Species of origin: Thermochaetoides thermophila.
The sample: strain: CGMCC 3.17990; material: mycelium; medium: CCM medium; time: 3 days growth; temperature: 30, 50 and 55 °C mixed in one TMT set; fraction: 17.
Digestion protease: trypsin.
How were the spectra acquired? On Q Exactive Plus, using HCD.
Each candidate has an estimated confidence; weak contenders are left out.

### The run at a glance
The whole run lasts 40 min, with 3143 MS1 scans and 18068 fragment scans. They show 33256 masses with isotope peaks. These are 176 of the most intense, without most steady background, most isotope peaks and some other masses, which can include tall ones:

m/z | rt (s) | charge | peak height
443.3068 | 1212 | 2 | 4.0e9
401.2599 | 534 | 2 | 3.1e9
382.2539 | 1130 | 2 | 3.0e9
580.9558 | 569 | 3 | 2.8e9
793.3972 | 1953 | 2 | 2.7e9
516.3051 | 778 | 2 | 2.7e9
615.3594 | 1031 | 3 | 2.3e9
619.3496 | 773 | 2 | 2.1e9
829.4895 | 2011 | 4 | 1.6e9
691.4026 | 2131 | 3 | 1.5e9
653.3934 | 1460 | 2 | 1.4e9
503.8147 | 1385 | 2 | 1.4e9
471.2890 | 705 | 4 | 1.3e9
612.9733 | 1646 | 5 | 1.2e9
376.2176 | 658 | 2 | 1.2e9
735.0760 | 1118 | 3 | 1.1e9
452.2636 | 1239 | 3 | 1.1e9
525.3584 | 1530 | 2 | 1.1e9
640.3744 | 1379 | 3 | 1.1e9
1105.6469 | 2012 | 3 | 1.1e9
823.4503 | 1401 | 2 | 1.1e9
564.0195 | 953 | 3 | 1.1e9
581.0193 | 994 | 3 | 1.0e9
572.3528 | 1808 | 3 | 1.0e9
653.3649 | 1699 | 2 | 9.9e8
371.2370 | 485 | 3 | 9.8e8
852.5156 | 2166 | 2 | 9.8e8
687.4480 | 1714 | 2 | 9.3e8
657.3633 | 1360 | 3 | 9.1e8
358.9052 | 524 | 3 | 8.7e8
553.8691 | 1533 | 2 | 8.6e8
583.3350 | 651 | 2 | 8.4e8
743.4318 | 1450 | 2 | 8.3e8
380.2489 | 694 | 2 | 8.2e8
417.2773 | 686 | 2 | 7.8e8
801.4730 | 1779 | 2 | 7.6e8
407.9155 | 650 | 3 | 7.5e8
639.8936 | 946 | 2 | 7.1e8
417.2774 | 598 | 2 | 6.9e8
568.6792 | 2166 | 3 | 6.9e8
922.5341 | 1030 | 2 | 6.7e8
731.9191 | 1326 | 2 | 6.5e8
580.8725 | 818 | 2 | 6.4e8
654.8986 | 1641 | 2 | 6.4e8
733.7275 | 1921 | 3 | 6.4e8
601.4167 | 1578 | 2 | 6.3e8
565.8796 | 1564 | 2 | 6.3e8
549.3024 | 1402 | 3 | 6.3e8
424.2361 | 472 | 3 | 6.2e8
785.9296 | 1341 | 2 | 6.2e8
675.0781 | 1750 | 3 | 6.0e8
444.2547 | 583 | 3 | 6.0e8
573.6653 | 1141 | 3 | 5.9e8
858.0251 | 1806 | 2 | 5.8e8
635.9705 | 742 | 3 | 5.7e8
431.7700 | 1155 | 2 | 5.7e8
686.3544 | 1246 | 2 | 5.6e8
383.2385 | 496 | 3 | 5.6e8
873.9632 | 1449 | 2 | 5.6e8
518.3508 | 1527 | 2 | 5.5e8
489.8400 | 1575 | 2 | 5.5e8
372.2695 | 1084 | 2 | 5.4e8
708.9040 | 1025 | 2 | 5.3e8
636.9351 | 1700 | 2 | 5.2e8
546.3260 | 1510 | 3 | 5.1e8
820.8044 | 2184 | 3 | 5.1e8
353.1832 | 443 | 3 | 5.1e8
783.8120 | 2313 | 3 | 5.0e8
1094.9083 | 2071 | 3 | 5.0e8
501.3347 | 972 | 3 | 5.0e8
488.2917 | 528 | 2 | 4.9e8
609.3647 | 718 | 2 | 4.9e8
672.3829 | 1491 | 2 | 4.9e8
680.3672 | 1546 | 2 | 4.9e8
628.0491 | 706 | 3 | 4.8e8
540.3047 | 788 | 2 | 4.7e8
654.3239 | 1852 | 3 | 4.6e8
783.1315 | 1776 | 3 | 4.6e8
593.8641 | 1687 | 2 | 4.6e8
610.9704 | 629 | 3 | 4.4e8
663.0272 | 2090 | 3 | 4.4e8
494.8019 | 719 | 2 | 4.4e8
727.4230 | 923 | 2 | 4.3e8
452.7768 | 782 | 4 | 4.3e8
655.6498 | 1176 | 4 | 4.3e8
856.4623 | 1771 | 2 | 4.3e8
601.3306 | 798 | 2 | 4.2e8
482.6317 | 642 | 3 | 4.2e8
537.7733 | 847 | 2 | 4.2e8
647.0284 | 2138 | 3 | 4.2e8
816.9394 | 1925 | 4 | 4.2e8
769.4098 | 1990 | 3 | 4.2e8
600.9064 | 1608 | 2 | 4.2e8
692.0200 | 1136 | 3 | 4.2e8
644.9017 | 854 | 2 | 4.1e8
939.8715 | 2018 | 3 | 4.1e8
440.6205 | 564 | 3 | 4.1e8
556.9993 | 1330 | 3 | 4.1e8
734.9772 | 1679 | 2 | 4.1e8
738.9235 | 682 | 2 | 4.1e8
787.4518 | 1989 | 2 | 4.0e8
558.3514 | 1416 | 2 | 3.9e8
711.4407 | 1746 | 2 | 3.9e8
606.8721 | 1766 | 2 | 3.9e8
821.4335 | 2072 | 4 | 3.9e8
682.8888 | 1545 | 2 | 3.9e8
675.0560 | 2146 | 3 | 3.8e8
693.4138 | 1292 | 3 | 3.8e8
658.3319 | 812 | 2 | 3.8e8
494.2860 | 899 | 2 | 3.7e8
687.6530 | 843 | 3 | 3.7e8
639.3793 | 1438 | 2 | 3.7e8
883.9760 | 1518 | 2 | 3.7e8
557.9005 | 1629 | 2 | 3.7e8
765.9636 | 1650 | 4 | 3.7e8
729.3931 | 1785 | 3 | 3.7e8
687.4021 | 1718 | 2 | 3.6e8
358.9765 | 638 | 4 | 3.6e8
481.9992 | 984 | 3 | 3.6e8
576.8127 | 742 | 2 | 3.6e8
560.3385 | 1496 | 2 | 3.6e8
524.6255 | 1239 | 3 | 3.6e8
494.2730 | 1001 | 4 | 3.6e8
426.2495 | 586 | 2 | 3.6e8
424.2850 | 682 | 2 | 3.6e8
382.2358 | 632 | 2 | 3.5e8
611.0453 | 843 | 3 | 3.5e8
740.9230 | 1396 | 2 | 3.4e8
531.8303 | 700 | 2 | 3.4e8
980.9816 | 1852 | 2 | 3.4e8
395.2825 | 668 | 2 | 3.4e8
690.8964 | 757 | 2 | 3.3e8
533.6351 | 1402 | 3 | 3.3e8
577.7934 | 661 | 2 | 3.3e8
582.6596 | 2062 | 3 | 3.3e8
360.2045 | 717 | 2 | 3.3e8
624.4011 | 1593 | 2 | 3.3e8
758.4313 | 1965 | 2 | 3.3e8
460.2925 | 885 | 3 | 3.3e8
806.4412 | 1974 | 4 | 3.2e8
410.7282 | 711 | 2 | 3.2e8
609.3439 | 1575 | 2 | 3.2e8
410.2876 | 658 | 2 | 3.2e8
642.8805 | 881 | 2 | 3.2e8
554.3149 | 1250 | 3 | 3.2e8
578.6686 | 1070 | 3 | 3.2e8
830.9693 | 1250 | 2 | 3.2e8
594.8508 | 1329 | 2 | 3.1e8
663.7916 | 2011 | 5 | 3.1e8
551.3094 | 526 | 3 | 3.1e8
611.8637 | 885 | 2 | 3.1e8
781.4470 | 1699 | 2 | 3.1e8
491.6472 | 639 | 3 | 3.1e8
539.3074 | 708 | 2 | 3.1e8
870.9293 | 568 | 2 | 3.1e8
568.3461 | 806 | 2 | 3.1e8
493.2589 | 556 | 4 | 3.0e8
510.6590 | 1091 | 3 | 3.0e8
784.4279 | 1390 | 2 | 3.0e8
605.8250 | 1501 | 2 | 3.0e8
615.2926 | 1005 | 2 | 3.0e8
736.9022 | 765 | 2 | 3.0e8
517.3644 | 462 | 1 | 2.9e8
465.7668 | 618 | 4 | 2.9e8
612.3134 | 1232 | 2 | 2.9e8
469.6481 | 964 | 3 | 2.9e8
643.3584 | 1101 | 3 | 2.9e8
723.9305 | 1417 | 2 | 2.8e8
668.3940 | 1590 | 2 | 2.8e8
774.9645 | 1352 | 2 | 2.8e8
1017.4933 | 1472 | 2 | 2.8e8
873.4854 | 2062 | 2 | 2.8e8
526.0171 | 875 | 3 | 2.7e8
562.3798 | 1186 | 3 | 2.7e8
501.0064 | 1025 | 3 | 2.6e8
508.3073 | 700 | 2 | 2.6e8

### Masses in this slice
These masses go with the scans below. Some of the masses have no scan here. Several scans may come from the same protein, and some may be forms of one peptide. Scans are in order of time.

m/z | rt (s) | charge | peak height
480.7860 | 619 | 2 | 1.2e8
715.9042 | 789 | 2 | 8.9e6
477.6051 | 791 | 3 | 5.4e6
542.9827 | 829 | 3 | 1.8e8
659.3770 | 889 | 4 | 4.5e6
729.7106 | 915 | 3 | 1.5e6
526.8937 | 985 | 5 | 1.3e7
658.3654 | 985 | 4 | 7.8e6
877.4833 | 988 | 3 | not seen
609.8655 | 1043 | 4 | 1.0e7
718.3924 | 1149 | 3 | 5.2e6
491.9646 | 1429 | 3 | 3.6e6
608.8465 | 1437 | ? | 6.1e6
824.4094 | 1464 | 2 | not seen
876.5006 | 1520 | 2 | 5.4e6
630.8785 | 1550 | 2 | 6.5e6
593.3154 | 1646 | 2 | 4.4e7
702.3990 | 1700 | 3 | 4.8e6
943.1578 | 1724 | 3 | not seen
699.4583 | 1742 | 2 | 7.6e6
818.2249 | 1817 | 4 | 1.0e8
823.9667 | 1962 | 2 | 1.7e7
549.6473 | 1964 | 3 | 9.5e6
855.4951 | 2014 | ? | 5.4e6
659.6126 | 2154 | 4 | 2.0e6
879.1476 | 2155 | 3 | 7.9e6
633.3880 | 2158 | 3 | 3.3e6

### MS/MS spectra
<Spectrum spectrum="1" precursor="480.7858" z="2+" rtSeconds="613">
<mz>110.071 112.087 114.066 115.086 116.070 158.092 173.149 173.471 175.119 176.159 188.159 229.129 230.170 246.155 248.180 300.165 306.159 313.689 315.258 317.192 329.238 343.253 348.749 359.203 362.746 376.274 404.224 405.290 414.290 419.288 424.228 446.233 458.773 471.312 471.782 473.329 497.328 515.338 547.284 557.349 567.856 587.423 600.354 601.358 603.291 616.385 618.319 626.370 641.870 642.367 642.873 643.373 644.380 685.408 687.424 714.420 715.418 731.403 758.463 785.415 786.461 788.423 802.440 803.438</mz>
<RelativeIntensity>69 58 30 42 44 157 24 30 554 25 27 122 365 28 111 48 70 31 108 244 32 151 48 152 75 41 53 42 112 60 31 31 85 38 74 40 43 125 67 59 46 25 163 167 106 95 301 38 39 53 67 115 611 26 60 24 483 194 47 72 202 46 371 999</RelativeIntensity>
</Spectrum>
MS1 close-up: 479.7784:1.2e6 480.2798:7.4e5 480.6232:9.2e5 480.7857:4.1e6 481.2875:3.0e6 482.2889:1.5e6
Matched peaks:
imm. R-NH3: 112.087
y1-NH3: 158.092
y1: 175.119
y2-NH3: 229.129
tag ion: 230.170
y2: 246.155
y3-NH3: 300.165
a1: 315.258
y3: 317.192
b1: 343.253
b2: 414.290
y4: 446.233
precursor-H2O^2: 471.782
b3-H2O: 497.328
b3: 515.338
y5: 547.284
a4: 616.385
y6: 618.319
b4-H2O: 626.370
b4: 644.380
a5: 687.424
b5: 715.418
a6: 758.463
b6: 786.461
Leading candidate: [TMT6plex]-LATEAAR (prob. 0.99)
From: T-complex protein 1 subunit theta-like protein (CTHT_0026160, G0S6B5, Chaetomium thermophilum)

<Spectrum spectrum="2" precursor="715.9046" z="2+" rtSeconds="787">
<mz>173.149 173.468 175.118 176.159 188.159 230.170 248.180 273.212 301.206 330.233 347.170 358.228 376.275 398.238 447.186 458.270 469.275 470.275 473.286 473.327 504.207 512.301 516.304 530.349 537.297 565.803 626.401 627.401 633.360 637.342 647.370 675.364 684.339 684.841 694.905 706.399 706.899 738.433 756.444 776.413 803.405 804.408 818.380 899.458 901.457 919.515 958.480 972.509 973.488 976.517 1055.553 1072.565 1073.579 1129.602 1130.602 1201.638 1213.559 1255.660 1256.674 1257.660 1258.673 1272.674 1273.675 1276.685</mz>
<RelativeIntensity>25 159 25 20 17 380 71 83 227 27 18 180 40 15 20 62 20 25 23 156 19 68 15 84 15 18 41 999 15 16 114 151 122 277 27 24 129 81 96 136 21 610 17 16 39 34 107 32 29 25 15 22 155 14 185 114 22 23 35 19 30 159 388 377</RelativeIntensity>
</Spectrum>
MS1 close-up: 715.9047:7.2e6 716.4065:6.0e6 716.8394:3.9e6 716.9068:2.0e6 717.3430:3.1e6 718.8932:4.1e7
Matched peaks:
tag ion: 230.170
a1: 273.212
b1: 301.206
a2: 330.233
b2: 358.228
y1: 376.275
internal-PGYE: 447.186
y2: 473.327
b4: 512.301
y3: 530.349
y8^2: 537.297
y9^2: 565.803
y4: 627.401
a5: 647.370
b5: 675.364
precursor-H2O^2: 706.899
y5-H2O: 738.433
y5: 756.444
a6: 776.413
b6: 804.408
b7: 901.457
y6: 919.515
b8: 958.480
y8: 1073.579
y9: 1130.602
Leading candidate: [TMT6plex]-AGPGYEPGPK[TMT6plex] (prob. 0.99)
From: Mannosyltransferase-like protein (CTHT_0065620, G0SGA4, Chaetomium thermophilum)

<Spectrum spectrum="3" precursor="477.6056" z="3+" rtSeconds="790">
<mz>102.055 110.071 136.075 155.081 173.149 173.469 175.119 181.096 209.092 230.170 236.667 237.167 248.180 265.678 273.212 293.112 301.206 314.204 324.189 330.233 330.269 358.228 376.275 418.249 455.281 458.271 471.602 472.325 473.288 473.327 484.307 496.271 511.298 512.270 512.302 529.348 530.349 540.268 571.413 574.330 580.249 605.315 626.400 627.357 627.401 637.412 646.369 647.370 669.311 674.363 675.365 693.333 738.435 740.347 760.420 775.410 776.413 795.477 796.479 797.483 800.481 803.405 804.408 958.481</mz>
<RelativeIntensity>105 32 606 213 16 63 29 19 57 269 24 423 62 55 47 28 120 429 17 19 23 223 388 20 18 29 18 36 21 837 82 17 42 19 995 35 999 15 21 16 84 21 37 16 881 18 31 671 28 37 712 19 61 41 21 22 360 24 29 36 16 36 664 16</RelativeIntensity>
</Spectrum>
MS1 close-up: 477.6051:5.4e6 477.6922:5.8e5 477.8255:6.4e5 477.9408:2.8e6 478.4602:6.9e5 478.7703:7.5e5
Same neutral mass as scan 2, in a different charge state and at about the same time. Recurring here: that scan's b4, b5, b6, b8, y1, y2, y3 and y4.
Matched peaks:
imm. E: 102.055
imm. Y: 136.075
internal-GP: 155.081
tag ion: 230.170
y2^2: 237.167
y3^2: 265.678
a1: 273.212
internal-YE: 293.112
b1: 301.206
y4^2: 314.204
a2: 330.233
b2: 358.228
y1: 376.275
b3: 455.281
precursor-H2O^3: 471.602
y2: 473.327
a4: 484.307
b4: 512.302
y3: 530.349
y4: 627.401
a5: 647.370
b5: 675.365
y5-H2O: 738.435
a6: 776.413
b6: 804.408
b8: 958.481
Leading candidate: [TMT6plex]-AGPGYEPGPK[TMT6plex] (prob. 0.99)
From: Mannosyltransferase-like protein (CTHT_0065620, G0SGA4, Chaetomium thermophilum)

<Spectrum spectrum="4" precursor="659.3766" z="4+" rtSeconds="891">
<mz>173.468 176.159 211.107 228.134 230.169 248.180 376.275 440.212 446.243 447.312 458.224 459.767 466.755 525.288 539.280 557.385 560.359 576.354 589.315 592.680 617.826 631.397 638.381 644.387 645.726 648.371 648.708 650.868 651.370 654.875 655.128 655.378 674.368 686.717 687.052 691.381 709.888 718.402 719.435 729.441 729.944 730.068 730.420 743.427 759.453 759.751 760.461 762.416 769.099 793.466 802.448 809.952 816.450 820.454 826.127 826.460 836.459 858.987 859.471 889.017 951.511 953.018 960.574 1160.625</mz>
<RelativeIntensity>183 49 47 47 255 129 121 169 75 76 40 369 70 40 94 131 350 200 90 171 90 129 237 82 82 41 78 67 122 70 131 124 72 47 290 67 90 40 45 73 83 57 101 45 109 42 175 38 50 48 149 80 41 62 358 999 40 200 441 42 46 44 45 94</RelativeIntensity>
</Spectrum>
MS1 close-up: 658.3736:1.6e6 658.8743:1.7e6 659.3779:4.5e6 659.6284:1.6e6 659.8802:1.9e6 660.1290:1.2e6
Matched peaks:
tag ion: 230.169
y1: 376.275
b2: 446.243
y2: 447.312
b4^2: 459.767
b5^2: 525.288
y3: 576.354
b6^2: 589.315
b10^3: 592.680
b7^2: 617.826
y8^2: 644.387
b12^3: 648.708
precursor-H2O^4: 654.875
precursor-H2O^4 13C: 655.128
precursor-H2O^4 13C2: 655.378
b8^2: 674.368
b13^3: 687.052
y4: 691.381
b9^2: 709.888
y10^2: 729.441
y10^2 13C: 729.944
b14^3: 730.068
y14^3: 730.420
y5: 762.416
y11^2: 793.466
y12^2: 858.987
y6: 859.471
Leading candidate: [TMT6plex]-TDK[TMT6plex]DMQGIAK[TMT6plex]PADEAK[TMT6plex] (prob. 0.99)
From: Transcription initiation factor TFIIE (Alpha subunit)-like protein (CTHT_0066340, G0SGH4, Chaetomium thermophilum)

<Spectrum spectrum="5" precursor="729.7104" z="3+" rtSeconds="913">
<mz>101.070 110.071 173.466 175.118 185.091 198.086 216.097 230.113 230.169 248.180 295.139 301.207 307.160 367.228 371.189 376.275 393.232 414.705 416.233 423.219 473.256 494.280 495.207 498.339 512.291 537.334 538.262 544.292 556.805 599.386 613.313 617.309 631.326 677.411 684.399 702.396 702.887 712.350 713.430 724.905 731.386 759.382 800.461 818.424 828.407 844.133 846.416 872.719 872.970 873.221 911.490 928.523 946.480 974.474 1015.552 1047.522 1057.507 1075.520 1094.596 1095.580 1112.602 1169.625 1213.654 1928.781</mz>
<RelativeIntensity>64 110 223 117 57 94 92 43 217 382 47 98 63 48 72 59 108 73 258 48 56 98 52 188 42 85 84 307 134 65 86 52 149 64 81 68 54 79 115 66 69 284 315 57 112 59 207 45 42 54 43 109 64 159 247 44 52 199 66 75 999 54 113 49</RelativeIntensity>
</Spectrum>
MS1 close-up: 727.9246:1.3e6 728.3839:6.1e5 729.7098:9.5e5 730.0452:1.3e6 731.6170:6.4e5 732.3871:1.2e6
Matched peaks:
imm. Q: 101.070
y1: 175.118
internal-PS: 185.091
internal-SQ-H2O: 198.086
internal-SQ: 216.097
internal-QT: 230.113
tag ion: 230.169
b1: 301.207
b2: 416.233
b3: 473.256
y4: 498.339
b4: 544.292
y10^2: 556.805
y5: 599.386
b5-H2O: 613.313
b5: 631.326
y6: 713.430
a6: 731.386
b6: 759.382
y7: 800.461
a7: 818.424
b7-H2O: 828.407
b7: 846.416
y8-NH3: 911.490
y8: 928.523
a8: 946.480
b8: 974.474
y9: 1015.552
a9: 1047.522
b9-H2O: 1057.507
b9: 1075.520
y10-H2O: 1094.596
y10-NH3: 1095.580
y10: 1112.602
y11: 1213.654
Leading candidate: [TMT6plex]-AN[Deamidated]GASQSQTPSQSNTPLLR (prob. 0.99)
From: Threonine dehydratase (CTHT_0048140, G0SAX5, Chaetomium thermophilum)

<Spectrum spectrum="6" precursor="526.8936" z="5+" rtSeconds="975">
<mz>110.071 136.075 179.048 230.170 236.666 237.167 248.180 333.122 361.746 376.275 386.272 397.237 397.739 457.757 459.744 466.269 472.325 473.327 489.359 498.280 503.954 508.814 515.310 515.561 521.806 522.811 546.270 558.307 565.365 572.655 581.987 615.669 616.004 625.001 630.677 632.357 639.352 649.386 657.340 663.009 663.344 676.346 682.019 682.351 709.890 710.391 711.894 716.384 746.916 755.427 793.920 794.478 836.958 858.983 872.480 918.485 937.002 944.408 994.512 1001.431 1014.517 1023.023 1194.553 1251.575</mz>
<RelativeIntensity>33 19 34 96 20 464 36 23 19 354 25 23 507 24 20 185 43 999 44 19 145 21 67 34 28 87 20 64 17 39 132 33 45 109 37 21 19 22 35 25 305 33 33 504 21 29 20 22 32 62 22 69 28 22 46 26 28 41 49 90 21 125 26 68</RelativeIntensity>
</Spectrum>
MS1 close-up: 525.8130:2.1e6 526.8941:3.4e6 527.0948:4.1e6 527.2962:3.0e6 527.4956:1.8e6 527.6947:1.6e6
Matched peaks:
imm. H: 110.071
imm. Y: 136.075
tag ion: 230.170
y2^2: 237.167
y1: 376.275
b1: 386.272
b5^2: 397.739
b6-NH3^2: 457.757
b6^2: 466.269
y2: 473.327
b11^3: 503.954
b7^2: 522.811
internal-PVPDH: 546.270
b12^3: 558.307
b3-NH3: 565.365
b13^3: 581.987
b14^3: 625.001
b9^2: 649.386
b15^3: 663.344
b16^3: 682.351
internal-PDHIPR: 716.384
b11-NH3^2: 746.916
b11^2: 755.427
y12^2: 793.920
b5: 794.478
b12^2: 836.958
b13^2: 872.480
b14^2: 937.002
b15^2: 994.512
b16-NH3^2: 1014.517
b16^2: 1023.023
Leading candidate: [TMT6plex]-RPVPDHIPRPDYAEDGIPK[TMT6plex] (prob. 0.99)
From: Methionine aminopeptidase (CTHT_0017810, G0S2M9, Chaetomium thermophilum)

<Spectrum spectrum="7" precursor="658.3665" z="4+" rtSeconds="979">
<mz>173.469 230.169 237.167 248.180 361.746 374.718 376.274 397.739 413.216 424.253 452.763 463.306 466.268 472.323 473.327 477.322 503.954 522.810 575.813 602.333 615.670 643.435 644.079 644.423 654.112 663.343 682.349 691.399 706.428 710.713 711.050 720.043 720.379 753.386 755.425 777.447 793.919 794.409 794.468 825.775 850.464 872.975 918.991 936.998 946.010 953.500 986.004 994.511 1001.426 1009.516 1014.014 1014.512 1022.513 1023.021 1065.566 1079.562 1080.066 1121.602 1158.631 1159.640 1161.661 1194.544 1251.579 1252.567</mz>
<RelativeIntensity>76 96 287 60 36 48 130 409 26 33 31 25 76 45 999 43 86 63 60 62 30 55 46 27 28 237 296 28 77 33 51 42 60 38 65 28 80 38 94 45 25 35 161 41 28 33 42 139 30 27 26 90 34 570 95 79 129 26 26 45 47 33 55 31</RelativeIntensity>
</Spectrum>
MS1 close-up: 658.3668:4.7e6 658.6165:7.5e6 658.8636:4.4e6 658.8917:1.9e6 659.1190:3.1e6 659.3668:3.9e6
The same neutral mass as scan 6, at another charge and at about the same time. The peaks in common include that scan's b15^2, b15^3, b16^2, b16^3, y1, y2, y2^2 and y12^2.
Matched peaks:
tag ion: 230.169
y2^2: 237.167
y1: 376.274
b5^2: 397.739
b6^2: 466.268
y2: 473.327
b11^3: 503.954
b7^2: 522.810
y4: 643.435
precursor-NH3^4: 654.112
b15^3: 663.343
b16^3: 682.349
b17^3: 720.043
b17^3 13C: 720.379
b11^2: 755.425
b5-NH3: 777.447
y12^2: 793.919
b5: 794.468
y13^2: 850.464
y14^2: 918.991
b14^2: 936.998
b15-NH3^2: 986.004
b15^2: 994.511
b16-H2O^2: 1014.014
b16-NH3^2: 1014.512
b16^2: 1023.021
y17-H2O^2: 1065.566
b17^2: 1079.562
b17^2 13C: 1080.066
y8: 1121.602
Leading candidate: [TMT6plex]-RPVPDHIPRPDYAEDGIPK[TMT6plex] (prob. 0.99)
From: Methionine aminopeptidase (CTHT_0017810, G0S2M9, Chaetomium thermophilum)

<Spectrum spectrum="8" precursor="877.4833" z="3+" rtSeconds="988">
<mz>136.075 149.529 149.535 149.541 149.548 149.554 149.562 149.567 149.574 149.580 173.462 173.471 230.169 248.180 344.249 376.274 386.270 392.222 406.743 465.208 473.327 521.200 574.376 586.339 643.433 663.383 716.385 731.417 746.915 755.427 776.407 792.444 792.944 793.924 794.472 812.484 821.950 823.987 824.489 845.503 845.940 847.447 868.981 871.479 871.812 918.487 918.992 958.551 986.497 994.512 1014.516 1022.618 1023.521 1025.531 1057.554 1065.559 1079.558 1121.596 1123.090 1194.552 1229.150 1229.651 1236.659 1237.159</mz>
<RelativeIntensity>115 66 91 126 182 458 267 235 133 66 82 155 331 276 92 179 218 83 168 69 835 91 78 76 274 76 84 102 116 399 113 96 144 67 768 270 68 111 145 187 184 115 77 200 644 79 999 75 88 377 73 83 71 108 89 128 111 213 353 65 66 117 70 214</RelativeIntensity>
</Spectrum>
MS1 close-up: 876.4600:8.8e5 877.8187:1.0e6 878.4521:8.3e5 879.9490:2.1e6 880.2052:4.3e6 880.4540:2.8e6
Same neutral mass as scan 6, in a different charge state and at about the same time. Shared peaks include scan 6's b1, b5, b11^2, b15^2, y1, y2 and y12^2.
Matched peaks:
imm. Y: 136.075
tag ion: 230.169
y1: 376.274
b1: 386.270
y2: 473.327
y4: 643.433
internal-PDHIPR: 716.385
b11-NH3^2: 746.915
b11^2: 755.427
y12^2: 793.924
b5: 794.472
precursor-H2O^3: 871.479
precursor-NH3^3: 871.812
y14^2: 918.992
b15^2: 994.512
b16-NH3^2: 1014.516
y17-H2O^2: 1065.559
b17^2: 1079.558
y8: 1121.596
y18^2: 1123.090
Leading candidate: [TMT6plex]-RPVPDHIPRPDYAEDGIPK[TMT6plex] (prob. 0.90)
From: Methionine aminopeptidase (CTHT_0017810, G0S2M9, Chaetomium thermophilum)

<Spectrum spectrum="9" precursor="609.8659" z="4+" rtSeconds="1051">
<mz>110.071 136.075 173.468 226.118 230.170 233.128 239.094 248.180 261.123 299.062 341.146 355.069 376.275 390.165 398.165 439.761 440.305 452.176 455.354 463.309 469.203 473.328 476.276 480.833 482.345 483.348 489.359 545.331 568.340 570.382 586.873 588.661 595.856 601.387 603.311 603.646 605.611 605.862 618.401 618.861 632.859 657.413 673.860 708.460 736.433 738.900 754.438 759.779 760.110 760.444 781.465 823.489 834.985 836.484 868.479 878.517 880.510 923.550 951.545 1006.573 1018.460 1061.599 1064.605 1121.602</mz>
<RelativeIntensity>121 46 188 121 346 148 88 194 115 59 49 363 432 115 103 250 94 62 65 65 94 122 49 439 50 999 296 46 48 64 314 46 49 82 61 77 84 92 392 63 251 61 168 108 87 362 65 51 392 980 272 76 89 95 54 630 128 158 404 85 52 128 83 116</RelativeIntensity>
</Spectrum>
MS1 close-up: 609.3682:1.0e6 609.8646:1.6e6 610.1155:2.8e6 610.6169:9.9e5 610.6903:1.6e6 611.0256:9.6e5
Matched peaks:
tag ion: 230.170
internal-PDGA: 341.146
y1: 376.275
y5^2: 480.833
b6^2: 568.340
y7^2: 586.873
precursor-NH3^4: 605.611
precursor-NH3^4 13C: 605.862
b7^2: 632.859
b9^2: 738.900
Leading candidate: [TMT6plex]-GMVFNK[TMT6plex]EPDGAVK[TMT6plex]K[TMT6plex] (prob. 0.90)
From: T-complex protein 1 subunit theta-like protein (CTHT_0026160, G0S6B5, Chaetomium thermophilum)

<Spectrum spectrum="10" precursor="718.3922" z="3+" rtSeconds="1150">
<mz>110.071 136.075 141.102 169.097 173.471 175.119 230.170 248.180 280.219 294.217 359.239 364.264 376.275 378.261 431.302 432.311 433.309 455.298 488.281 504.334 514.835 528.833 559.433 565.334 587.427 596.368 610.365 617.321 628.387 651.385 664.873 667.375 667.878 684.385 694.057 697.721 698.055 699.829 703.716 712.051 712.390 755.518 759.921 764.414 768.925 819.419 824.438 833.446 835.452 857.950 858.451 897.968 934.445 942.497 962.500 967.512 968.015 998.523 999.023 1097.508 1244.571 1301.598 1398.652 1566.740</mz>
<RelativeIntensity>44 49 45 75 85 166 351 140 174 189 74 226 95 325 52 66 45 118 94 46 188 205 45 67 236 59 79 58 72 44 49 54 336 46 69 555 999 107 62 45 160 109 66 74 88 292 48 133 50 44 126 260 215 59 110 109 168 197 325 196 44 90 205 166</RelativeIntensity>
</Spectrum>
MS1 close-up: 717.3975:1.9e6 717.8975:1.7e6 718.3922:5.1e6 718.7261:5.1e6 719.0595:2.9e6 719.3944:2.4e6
Matched peaks:
imm. Y: 136.075
internal-PA-CO: 141.102
internal-PA: 169.097
y1: 175.119
tag ion: 230.170
b1^2: 294.217
y3: 359.239
b3^2: 378.261
b5^2: 455.298
y4: 488.281
b6^2: 528.833
a1: 559.433
b1: 587.427
b7^2: 610.365
y5: 617.321
b8^2: 667.878
y12^2: 699.829
precursor-H2O^3: 712.390
b3: 755.518
b10-H2O^2: 759.921
b10^2: 768.925
y7: 819.419
b11-H2O^2: 824.438
b11^2: 833.446
b12^2: 897.968
y8: 934.445
y9: 1097.508
y10: 1244.571
y11: 1301.598
y12: 1398.652
y14: 1566.740
Leading candidate: [TMT6plex]-K[TMT6plex]PAPGFYDTTEEIAR (prob. 0.99)
From: Putative pre-mRNA splicing protein (CTHT_0038140, G0S8A6, Chaetomium thermophilum)

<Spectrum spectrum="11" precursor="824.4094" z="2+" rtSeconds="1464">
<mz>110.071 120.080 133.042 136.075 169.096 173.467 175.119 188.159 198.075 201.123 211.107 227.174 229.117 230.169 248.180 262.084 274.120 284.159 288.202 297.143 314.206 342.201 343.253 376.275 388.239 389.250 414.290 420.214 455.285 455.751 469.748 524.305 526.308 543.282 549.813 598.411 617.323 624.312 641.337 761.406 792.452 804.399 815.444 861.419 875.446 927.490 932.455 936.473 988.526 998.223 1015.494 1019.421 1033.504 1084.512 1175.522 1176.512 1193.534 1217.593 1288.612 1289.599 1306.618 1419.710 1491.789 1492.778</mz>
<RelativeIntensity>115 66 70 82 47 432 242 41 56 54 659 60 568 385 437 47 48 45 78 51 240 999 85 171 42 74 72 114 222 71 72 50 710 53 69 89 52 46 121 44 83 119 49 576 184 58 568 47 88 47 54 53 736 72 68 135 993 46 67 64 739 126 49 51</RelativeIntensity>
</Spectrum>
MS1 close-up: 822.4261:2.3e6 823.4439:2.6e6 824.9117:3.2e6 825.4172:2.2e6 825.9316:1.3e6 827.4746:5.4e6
Matched peaks:
imm. H: 110.071
imm. C(cam): 133.042
imm. Y: 136.075
y1: 175.119
a2: 201.123
b2-H2O: 211.107
internal-IL: 227.174
b2: 229.117
internal-C[Carbamidomethyl]T: 262.084
internal-LC[Carbamidomethyl]: 274.120
y2: 288.202
a3: 314.206
b3: 342.201
y3: 389.250
b4: 455.285
y4: 526.308
y5-NH3: 624.312
y5: 641.337
y6: 804.399
y7: 861.419
y8: 932.455
y9-H2O: 1015.494
y9: 1033.504
y10-H2O: 1175.522
y10-NH3: 1176.512
y10: 1193.534
y11-H2O: 1288.612
y11-NH3: 1289.599
y11: 1306.618
y12: 1419.710
Leading candidate: [Acetyl]-SVILC[Carbamidomethyl]TAGYDHTIR (prob. 0.99)
From: Target of rapamycin complex subunit LST8 (CTHT_0062750, G0SE76, Chaetomium thermophilum)

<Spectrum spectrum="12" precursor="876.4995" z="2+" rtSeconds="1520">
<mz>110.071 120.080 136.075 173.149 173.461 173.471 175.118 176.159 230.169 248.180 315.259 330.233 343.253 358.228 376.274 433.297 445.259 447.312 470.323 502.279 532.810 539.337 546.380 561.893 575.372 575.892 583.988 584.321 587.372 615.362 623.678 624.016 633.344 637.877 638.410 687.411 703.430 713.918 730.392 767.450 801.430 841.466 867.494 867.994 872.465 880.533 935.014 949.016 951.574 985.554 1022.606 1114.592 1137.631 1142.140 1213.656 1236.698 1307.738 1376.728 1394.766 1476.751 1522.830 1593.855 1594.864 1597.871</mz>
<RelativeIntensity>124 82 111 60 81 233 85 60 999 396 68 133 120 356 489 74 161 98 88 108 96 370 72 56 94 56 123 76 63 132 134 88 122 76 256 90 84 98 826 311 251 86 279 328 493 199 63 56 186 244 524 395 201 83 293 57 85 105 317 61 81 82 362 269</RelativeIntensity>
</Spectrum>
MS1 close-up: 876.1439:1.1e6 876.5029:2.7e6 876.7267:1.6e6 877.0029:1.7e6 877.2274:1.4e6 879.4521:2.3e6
Matched peaks:
imm. Y: 136.075
tag ion: 230.169
a1: 330.233
b1: 358.228
y1: 376.274
b2: 445.259
b3: 502.279
y2: 539.337
a4: 587.372
b4: 615.362
y3: 638.410
b5: 730.392
y4: 767.450
b6: 801.430
precursor-H2O^2: 867.494
precursor-H2O^2 13C: 867.994
b7: 872.465
y5: 880.533
y6: 951.574
b8: 985.554
y7: 1022.606
b9: 1114.592
y8: 1137.631
b10: 1213.656
y10: 1307.738
b11: 1376.728
y11: 1394.766
Leading candidate: [TMT6plex]-QSGLDAAIEVYK[TMT6plex] (prob. 0.99)
From: Pre-mRNA-processing factor 39 (CTHT_0054140, G0SBM8, Chaetomium thermophilum)

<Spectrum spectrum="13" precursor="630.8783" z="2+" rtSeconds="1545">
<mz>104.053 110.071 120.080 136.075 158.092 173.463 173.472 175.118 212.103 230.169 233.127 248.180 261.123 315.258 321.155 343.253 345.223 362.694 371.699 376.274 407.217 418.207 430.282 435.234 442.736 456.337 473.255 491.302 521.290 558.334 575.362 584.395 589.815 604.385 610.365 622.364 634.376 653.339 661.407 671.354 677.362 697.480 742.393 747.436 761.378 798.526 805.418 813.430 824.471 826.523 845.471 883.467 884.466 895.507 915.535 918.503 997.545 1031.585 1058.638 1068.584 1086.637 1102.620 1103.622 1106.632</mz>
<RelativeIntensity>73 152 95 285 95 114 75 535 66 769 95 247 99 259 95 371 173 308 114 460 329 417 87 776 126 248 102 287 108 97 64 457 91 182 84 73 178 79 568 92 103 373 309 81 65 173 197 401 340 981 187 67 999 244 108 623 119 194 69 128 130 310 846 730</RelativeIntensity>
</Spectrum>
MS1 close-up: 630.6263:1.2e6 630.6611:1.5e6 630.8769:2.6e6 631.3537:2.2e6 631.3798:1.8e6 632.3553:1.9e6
Matched peaks:
imm. Y: 136.075
y1-NH3: 158.092
y1: 175.118
tag ion: 230.169
a1: 315.258
y2-NH3: 321.155
b1: 343.253
y3-NH3: 418.207
y3: 435.234
b2: 456.337
b3: 584.395
precursor-NH3^2: 622.364
y5: 677.362
b4: 697.480
a5: 798.526
y6: 805.418
b5: 826.523
y7: 918.503
a7: 1058.638
b7: 1086.637
Leading candidate: [TMT6plex]-ILQLEPYR (prob. 0.99)
From: histidinol-phosphate transaminase (CTHT_0038560, G0S8M0, Chaetomium thermophilum)

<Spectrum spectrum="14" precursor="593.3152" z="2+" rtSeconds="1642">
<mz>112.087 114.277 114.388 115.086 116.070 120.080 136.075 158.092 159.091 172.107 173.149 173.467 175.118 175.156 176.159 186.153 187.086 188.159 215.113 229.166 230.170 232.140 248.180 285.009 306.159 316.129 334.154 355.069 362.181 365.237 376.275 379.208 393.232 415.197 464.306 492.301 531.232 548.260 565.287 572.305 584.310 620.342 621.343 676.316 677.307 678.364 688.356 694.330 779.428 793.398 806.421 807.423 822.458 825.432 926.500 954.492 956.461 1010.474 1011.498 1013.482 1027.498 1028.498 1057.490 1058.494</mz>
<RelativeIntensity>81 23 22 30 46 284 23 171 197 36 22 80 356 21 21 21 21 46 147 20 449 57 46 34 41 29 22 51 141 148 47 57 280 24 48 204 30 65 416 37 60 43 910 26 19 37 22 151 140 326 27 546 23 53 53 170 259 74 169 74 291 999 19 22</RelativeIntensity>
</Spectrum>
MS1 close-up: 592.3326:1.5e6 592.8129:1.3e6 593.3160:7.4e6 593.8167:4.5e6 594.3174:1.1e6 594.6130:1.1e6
Matched peaks:
imm. R-NH3: 112.087
imm. F: 120.080
imm. Y: 136.075
y1-NH3: 158.092
imm. W: 159.091
y1: 175.118
y2-NH3: 215.113
tag ion: 230.170
y2: 232.140
internal-WF-CO: 306.159
internal-EW: 316.129
internal-WF: 334.154
y3-NH3: 362.181
a1: 365.237
y3: 379.208
b1: 393.232
internal-VEW: 415.197
a2: 464.306
b2: 492.301
y4-NH3: 548.260
y4: 565.287
precursor-H2O^2: 584.310
b3: 621.343
y5-H2O: 676.316
y5-NH3: 677.307
y5: 694.330
a4: 779.428
y6: 793.398
b4: 807.423
a5: 926.500
b5: 954.492
Leading candidate: [TMT6plex]-YVEWFGR (prob. 0.99)
From: Phenol 2-monooxygenase-like protein (CTHT_0053520, G0SDZ2, Chaetomium thermophilum)

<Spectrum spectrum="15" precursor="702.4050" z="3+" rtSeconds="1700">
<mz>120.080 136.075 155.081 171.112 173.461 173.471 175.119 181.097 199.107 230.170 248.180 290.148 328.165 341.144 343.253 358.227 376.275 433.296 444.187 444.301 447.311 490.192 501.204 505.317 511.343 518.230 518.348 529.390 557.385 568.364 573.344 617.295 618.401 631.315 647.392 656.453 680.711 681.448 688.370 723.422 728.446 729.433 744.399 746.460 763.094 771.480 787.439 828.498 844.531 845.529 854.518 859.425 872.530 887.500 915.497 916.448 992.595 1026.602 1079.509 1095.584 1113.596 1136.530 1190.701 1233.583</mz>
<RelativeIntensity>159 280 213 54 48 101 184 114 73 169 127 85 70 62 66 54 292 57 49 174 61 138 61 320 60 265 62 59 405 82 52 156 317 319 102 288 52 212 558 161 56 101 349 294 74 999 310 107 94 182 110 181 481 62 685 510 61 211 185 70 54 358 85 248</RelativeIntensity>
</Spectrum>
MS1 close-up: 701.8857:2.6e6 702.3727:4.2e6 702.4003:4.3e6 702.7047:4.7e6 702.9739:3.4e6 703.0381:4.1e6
Matched peaks:
imm. F: 120.080
tag ion: 230.170
y1: 376.275
y2: 505.317
b3: 573.344
y3: 618.401
b4: 688.370
y4-H2O: 728.446
y4-NH3: 729.433
y4: 746.460
b5: 787.439
y5-NH3: 828.498
y5: 845.529
a6: 887.500
b6: 915.497
y6: 992.595
b8-H2O: 1095.584
b8: 1113.596
y8: 1190.701
Leading candidate: [TMT6plex]-TELDVQPTFVQLEK[TMT6plex] (prob. 0.90)
From: Uncharacterized protein (CTHT_0058440, G0SCU3, Chaetomium thermophilum)
Probable second peptide in the scan: [TMT6plex]-LTIVDTPGYGDLINNDR, 3+, precursor 702.37. Ions: y1 175.119, b2 444.301, y4 518.230, b3 557.385, y5 631.315, b4 656.453, y6 744.399, b5 771.480, y7 859.425, b6 872.530, y8 916.448, b8 1026.602, y9 1079.509, y10 1136.530, y11 1233.583

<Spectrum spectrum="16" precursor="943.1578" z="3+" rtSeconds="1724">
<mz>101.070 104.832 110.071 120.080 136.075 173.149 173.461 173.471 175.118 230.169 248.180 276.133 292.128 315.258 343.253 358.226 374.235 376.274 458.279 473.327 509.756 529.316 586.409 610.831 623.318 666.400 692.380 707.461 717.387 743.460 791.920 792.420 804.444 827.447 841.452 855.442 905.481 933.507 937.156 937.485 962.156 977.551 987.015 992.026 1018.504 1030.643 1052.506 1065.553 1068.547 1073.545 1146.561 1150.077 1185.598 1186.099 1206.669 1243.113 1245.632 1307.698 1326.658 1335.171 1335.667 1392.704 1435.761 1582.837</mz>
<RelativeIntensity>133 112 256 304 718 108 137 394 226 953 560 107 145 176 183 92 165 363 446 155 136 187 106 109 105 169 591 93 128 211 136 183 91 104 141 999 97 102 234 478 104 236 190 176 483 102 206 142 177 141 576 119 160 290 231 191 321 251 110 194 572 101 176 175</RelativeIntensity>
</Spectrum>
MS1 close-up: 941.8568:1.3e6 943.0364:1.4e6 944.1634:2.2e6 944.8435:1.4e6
Matched peaks:
imm. Q: 101.070
imm. F: 120.080
imm. Y: 136.075
y1: 175.118
tag ion: 230.169
internal-FQ: 276.133
internal-YQ: 292.128
a1: 315.258
b1: 343.253
y4^2: 374.235
b2: 458.279
b3: 529.316
b4: 692.380
y11^2: 791.920
y11^2 13C: 792.420
a5: 827.447
y12^2: 841.452
b5: 855.442
y13^2: 905.481
precursor-H2O^3: 937.156
precursor-NH3^3: 937.485
y6: 977.551
y14^2: 987.015
b6: 1018.504
y15^2: 1068.547
b7: 1146.561
y16^2: 1150.077
y17^2: 1185.598
y17^2 13C: 1186.099
y8: 1206.669
y18^2: 1243.113
b8: 1245.632
y9: 1307.698
b9: 1392.704
y10: 1435.761
y11: 1582.837
Leading candidate: [TMT6plex]-IDAYYYQVFQTTQTETNK[TMT6plex]R (prob. 0.99)
From: Pre-mRNA-processing factor 39 (CTHT_0054140, G0SBM8, Chaetomium thermophilum)

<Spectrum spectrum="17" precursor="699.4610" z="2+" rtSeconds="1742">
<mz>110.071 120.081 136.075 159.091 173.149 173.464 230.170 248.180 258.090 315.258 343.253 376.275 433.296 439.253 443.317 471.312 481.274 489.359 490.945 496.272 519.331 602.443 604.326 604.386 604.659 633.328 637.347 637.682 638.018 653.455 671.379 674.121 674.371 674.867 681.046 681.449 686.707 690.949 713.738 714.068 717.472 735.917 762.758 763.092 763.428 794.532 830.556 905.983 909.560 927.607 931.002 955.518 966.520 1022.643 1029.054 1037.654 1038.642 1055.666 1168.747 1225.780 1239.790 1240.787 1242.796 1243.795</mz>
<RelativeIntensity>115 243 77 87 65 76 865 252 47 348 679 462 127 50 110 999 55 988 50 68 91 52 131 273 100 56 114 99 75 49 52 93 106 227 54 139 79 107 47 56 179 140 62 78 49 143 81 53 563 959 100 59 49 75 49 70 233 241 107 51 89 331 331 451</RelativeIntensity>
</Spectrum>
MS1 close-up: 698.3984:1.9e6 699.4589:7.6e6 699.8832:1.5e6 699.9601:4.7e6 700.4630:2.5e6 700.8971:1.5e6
Matched peaks:
tag ion: 230.170
a1: 315.258
b1: 343.253
y1: 376.275
internal-PLLD: 439.253
a2: 443.317
b2: 471.312
y2: 489.359
y7-H2O^2: 519.331
y3: 604.386
a4: 653.455
b4: 681.449
precursor-NH3^2: 690.949
y4: 717.472
b5: 794.532
y5: 830.556
b6: 909.560
y6: 927.607
b7: 1022.643
y7-H2O: 1037.654
y7-NH3: 1038.642
y7: 1055.666
Leading candidate: [TMT6plex]-IQPLLDIK[TMT6plex] (prob. 0.99)
From: Putative nicotinamide riboside protein (CTHT_0002230, G0RZA1, Chaetomium thermophilum)

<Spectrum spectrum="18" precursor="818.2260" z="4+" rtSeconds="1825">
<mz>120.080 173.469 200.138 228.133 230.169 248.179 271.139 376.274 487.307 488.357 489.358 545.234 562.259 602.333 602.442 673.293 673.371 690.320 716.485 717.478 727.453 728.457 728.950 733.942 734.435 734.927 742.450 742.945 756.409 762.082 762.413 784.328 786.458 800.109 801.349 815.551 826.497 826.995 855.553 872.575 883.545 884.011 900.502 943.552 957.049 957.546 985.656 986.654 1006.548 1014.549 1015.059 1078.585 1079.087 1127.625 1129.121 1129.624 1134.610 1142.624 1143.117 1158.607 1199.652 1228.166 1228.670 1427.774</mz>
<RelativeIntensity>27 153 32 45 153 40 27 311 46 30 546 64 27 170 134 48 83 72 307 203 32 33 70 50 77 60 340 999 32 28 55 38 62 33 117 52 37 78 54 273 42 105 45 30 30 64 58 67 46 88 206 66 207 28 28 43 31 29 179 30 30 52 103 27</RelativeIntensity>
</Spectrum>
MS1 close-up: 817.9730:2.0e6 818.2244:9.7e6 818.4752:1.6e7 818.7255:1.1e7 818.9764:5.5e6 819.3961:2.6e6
Matched peaks: nothing assigned
Leading candidate: not identified

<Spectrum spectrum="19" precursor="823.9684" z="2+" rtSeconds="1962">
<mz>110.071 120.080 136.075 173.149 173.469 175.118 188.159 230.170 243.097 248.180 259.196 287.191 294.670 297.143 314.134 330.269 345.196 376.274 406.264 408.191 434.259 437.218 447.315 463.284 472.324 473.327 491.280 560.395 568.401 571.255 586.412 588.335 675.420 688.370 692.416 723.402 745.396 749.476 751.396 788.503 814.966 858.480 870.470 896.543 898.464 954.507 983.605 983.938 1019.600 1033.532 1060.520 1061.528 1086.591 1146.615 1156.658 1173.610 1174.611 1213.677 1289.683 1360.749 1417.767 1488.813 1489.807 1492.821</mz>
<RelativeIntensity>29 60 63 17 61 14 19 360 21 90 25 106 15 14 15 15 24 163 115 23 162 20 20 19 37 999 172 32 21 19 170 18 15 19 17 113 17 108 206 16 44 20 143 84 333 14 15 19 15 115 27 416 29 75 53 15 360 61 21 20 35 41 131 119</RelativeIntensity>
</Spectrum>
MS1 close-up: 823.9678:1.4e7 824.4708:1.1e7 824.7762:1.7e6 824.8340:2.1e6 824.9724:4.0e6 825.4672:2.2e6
Matched peaks:
imm. F: 120.080
imm. Y: 136.075
tag ion: 230.170
a1: 259.196
b1: 287.191
y1: 376.274
a2: 406.264
internal-PYF: 408.191
b2: 434.259
a3: 463.284
y2: 473.327
b3: 491.280
y3-H2O: 568.401
internal-PYFY: 571.255
y3: 586.412
b4: 588.335
a5: 723.402
y4: 749.476
b5: 751.396
precursor-H2O^2: 814.966
a6: 870.470
y5: 896.543
b6: 898.464
a7: 1033.532
b7: 1061.528
a8: 1146.615
y7: 1156.658
b8: 1174.611
y8: 1213.677
y9: 1360.749
Leading candidate: [TMT6plex]-GFGPYFYLPK[TMT6plex] (prob. 0.99)
From: Malate synthase (CTHT_0012510, G0S166, Chaetomium thermophilum)
Probable second peptide in the scan: [TMT6plex]-DLTEGLLDLAK[TMT6plex], 2+, precursor 823.49. Ions: y2 447.315, y3 560.395, y4 675.420, b4 688.370, b5 745.396, y5 788.503, b6 858.480, b8 1086.591

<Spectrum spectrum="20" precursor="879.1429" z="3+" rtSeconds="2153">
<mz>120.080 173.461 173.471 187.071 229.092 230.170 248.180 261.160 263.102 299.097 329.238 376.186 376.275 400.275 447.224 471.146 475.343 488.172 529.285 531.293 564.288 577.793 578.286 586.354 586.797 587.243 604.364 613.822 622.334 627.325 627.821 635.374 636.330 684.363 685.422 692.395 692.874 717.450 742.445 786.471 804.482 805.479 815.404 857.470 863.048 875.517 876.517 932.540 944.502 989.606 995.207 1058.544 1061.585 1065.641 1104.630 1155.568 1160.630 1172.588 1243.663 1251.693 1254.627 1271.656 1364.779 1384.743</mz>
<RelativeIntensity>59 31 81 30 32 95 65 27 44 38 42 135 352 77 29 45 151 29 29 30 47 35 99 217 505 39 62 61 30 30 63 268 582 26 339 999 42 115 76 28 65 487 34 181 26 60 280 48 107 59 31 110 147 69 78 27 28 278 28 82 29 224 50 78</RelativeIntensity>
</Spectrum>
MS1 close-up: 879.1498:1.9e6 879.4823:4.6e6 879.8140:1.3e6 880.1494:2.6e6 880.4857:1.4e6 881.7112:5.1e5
Matched peaks:
imm. F: 120.080
internal-NN: 229.092
tag ion: 230.170
internal-LF: 261.160
internal-FD: 263.102
b1: 329.238
internal-LFD: 376.186
y1: 376.275
b2: 400.275
internal-FDLA: 447.224
y2: 475.343
b3: 586.354
y3: 635.374
b4: 685.422
y4: 692.395
b5: 742.445
y5: 805.479
b6: 857.470
y6: 876.517
b7: 944.502
y7: 989.606
b8: 1058.544
y8: 1104.630
b9-NH3: 1155.568
b9: 1172.588
a10: 1243.663
y9: 1251.693
b10-NH3: 1254.627
b10: 1271.656
y10: 1364.779
b11: 1384.743
Leading candidate: [TMT6plex]-VAWVGDSNNVLFDLAIGC[Carbamidomethyl]VK[TMT6plex] (prob. 0.99)
From: Ornithine carbamoyltransferase, mitochondrial (CTHT_0008700, G0S045, Chaetomium thermophilum)

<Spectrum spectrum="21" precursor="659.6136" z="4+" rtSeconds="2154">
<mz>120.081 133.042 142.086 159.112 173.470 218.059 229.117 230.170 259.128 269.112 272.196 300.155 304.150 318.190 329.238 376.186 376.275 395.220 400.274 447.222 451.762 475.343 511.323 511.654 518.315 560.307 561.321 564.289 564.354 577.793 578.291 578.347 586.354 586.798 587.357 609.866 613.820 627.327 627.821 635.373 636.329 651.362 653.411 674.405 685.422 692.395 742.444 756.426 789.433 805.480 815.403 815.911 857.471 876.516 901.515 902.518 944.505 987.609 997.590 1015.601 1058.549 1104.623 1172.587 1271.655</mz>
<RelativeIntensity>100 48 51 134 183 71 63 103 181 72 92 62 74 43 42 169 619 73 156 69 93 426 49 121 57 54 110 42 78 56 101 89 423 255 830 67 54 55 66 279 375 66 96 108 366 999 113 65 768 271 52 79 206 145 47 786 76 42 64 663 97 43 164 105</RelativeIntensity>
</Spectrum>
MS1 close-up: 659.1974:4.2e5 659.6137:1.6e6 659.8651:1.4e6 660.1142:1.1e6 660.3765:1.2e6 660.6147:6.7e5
The same neutral mass as scan 20, at another charge and at about the same time. The peaks in common include that scan's b10, y1, y2, y3, y4, y5, y6 and y8.
Matched peaks:
imm. F: 120.081
imm. C(cam): 133.042
internal-GC[Carbamidomethyl]: 218.059
internal-DL: 229.117
tag ion: 230.170
internal-DLA: 300.155
y3^2: 318.190
b1: 329.238
internal-LFD: 376.186
y1: 376.275
b2: 400.274
internal-FDLA: 447.222
y2: 475.343
b3: 586.354
y3: 635.373
b4: 685.422
y4: 692.395
b5: 742.444
y5: 805.480
b6: 857.471
y6: 876.516
b7: 944.505
b8: 1058.549
y8: 1104.623
b9: 1172.587
b10: 1271.655
Leading candidate: [TMT6plex]-VAWVGDSNNVLFDLAIGC[Carbamidomethyl]VK[TMT6plex] (prob. 0.99)
From: Ornithine carbamoyltransferase, mitochondrial (CTHT_0008700, G0S045, Chaetomium thermophilum)

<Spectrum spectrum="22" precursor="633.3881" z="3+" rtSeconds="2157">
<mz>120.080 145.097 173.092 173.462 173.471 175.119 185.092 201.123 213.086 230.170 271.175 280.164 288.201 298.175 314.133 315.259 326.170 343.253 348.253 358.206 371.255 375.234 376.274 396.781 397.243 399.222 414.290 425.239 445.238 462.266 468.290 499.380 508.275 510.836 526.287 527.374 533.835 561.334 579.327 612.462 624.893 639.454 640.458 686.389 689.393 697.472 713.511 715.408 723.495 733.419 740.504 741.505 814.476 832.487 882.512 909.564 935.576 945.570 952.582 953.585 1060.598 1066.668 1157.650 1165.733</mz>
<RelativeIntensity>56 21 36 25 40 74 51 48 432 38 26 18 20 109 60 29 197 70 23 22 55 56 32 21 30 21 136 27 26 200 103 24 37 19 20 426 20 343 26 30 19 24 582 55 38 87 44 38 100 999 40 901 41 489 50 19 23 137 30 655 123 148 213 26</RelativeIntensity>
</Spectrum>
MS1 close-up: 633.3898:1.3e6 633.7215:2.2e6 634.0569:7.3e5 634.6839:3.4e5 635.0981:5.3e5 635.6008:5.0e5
Matched peaks:
internal-TA-CO: 145.097
internal-TA: 173.092
y1: 175.119
internal-PD-CO: 185.092
internal-VT: 201.123
internal-PD: 213.086
tag ion: 230.170
y2-NH3: 271.175
y2: 288.201
internal-TPD: 314.133
a1: 315.259
internal-PDI: 326.170
b1: 343.253
y3-NH3: 358.206
y3: 375.234
b2: 414.290
internal-PDIV: 425.239
y4-NH3: 445.238
y4: 462.266
a3: 499.380
internal-PDIVT: 526.287
b3: 527.374
y5: 561.334
y11^2: 579.327
a4: 612.462
b4: 640.458
y13^2: 686.389
a5: 713.511
y7-H2O: 715.408
b5-H2O: 723.495
y7: 733.419
b5: 741.505
y8-H2O: 814.476
y8: 832.487
b7-H2O: 935.576
y9: 945.570
b7: 953.585
y10: 1060.598
b8: 1066.668
y11: 1157.650
b9: 1165.733
Leading candidate: [TMT6plex]-IALLTPDIVTAVSSLR (prob. 0.99)
From: 4-hydroxyphenylpyruvate dioxygenase (CTHT_0002700, G0RZE7, Chaetomium thermophilum)

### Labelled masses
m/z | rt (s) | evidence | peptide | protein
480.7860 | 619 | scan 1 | [TMT6plex]-LATEAAR | T-complex protein 1 subunit theta-like protein (G0S6B5)
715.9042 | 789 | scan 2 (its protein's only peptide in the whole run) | [TMT6plex]-AGPGYEPGPK[TMT6plex] | Mannosyltransferase-like protein (G0SGA4) (rests on one peptide)
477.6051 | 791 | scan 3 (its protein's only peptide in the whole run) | [TMT6plex]-AGPGYEPGPK[TMT6plex] | Mannosyltransferase-like protein (G0SGA4) (rests on one peptide)
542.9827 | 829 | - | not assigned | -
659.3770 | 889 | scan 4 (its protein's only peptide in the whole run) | [TMT6plex]-TDK[TMT6plex]DMQGIAK[TMT6plex]PADEAK[TMT6plex] | Transcription initiation factor TFIIE (Alpha subunit)-like protein (G0SGH4) (rests on one peptide)
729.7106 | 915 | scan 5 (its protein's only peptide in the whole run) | [TMT6plex]-AN[Deamidated]GASQSQTPSQSNTPLLR | Threonine dehydratase (G0SAX5) (rests on one peptide)
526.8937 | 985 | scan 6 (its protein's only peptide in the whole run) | [TMT6plex]-RPVPDHIPRPDYAEDGIPK[TMT6plex] | Methionine aminopeptidase (G0S2M9) (rests on one peptide)
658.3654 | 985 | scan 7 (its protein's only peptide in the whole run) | [TMT6plex]-RPVPDHIPRPDYAEDGIPK[TMT6plex] | Methionine aminopeptidase (G0S2M9) (rests on one peptide)
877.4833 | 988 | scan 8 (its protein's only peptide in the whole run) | [TMT6plex]-RPVPDHIPRPDYAEDGIPK[TMT6plex] | Methionine aminopeptidase (G0S2M9) (rests on one peptide)
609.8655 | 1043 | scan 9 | [TMT6plex]-GMVFNK[TMT6plex]EPDGAVK[TMT6plex]K[TMT6plex] | T-complex protein 1 subunit theta-like protein (G0S6B5)
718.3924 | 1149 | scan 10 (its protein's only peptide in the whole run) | [TMT6plex]-K[TMT6plex]PAPGFYDTTEEIAR | Putative pre-mRNA splicing protein (G0S8A6) (rests on one peptide)
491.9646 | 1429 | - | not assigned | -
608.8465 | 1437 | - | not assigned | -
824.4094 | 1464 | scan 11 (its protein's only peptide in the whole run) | [Acetyl]-SVILC[Carbamidomethyl]TAGYDHTIR | Target of rapamycin complex subunit LST8 (G0SE76) (rests on one peptide)
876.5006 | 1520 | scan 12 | [TMT6plex]-QSGLDAAIEVYK[TMT6plex] | Pre-mRNA-processing factor 39 (G0SBM8)
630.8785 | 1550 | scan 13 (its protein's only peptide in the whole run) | [TMT6plex]-ILQLEPYR | histidinol-phosphate transaminase (G0S8M0) (rests on one peptide)
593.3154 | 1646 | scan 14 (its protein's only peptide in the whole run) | [TMT6plex]-YVEWFGR | Phenol 2-monooxygenase-like protein (G0SDZ2) (rests on one peptide)
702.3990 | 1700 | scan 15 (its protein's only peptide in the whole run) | [TMT6plex]-TELDVQPTFVQLEK[TMT6plex] | Uncharacterized protein (G0SCU3) (rests on one peptide)
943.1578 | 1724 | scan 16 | [TMT6plex]-IDAYYYQVFQTTQTETNK[TMT6plex]R | Pre-mRNA-processing factor 39 (G0SBM8)
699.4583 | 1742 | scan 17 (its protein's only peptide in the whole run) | [TMT6plex]-IQPLLDIK[TMT6plex] | Putative nicotinamide riboside protein (G0RZA1) (rests on one peptide)
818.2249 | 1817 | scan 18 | not assigned | -
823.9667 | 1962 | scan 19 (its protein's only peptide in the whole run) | [TMT6plex]-GFGPYFYLPK[TMT6plex] | Malate synthase (G0S166) (rests on one peptide)
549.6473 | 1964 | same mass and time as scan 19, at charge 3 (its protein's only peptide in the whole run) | [TMT6plex]-GFGPYFYLPK[TMT6plex] | Malate synthase (G0S166) (rests on one peptide)
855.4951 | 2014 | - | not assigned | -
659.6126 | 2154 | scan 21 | [TMT6plex]-VAWVGDSNNVLFDLAIGC[Carbamidomethyl]VK[TMT6plex] | Ornithine carbamoyltransferase, mitochondrial (G0S045)
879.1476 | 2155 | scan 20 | [TMT6plex]-VAWVGDSNNVLFDLAIGC[Carbamidomethyl]VK[TMT6plex] | Ornithine carbamoyltransferase, mitochondrial (G0S045)
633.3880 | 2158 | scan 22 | [TMT6plex]-IALLTPDIVTAVSSLR | 4-hydroxyphenylpyruvate dioxygenase (G0RZE7)

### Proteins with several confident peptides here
- Scans 1 and 9: 2 peptides of T-complex protein 1 subunit theta-like protein (CTHT_0026160, G0S6B5, Chaetomium thermophilum). These scans cover residues 220-233 and 512-518 of its 547 residues.
- Scans 12 and 16: 2 peptides of Pre-mRNA-processing factor 39 (CTHT_0054140, G0SBM8, Chaetomium thermophilum). These scans cover residues 236-254 and 394-405 of its 586 residues.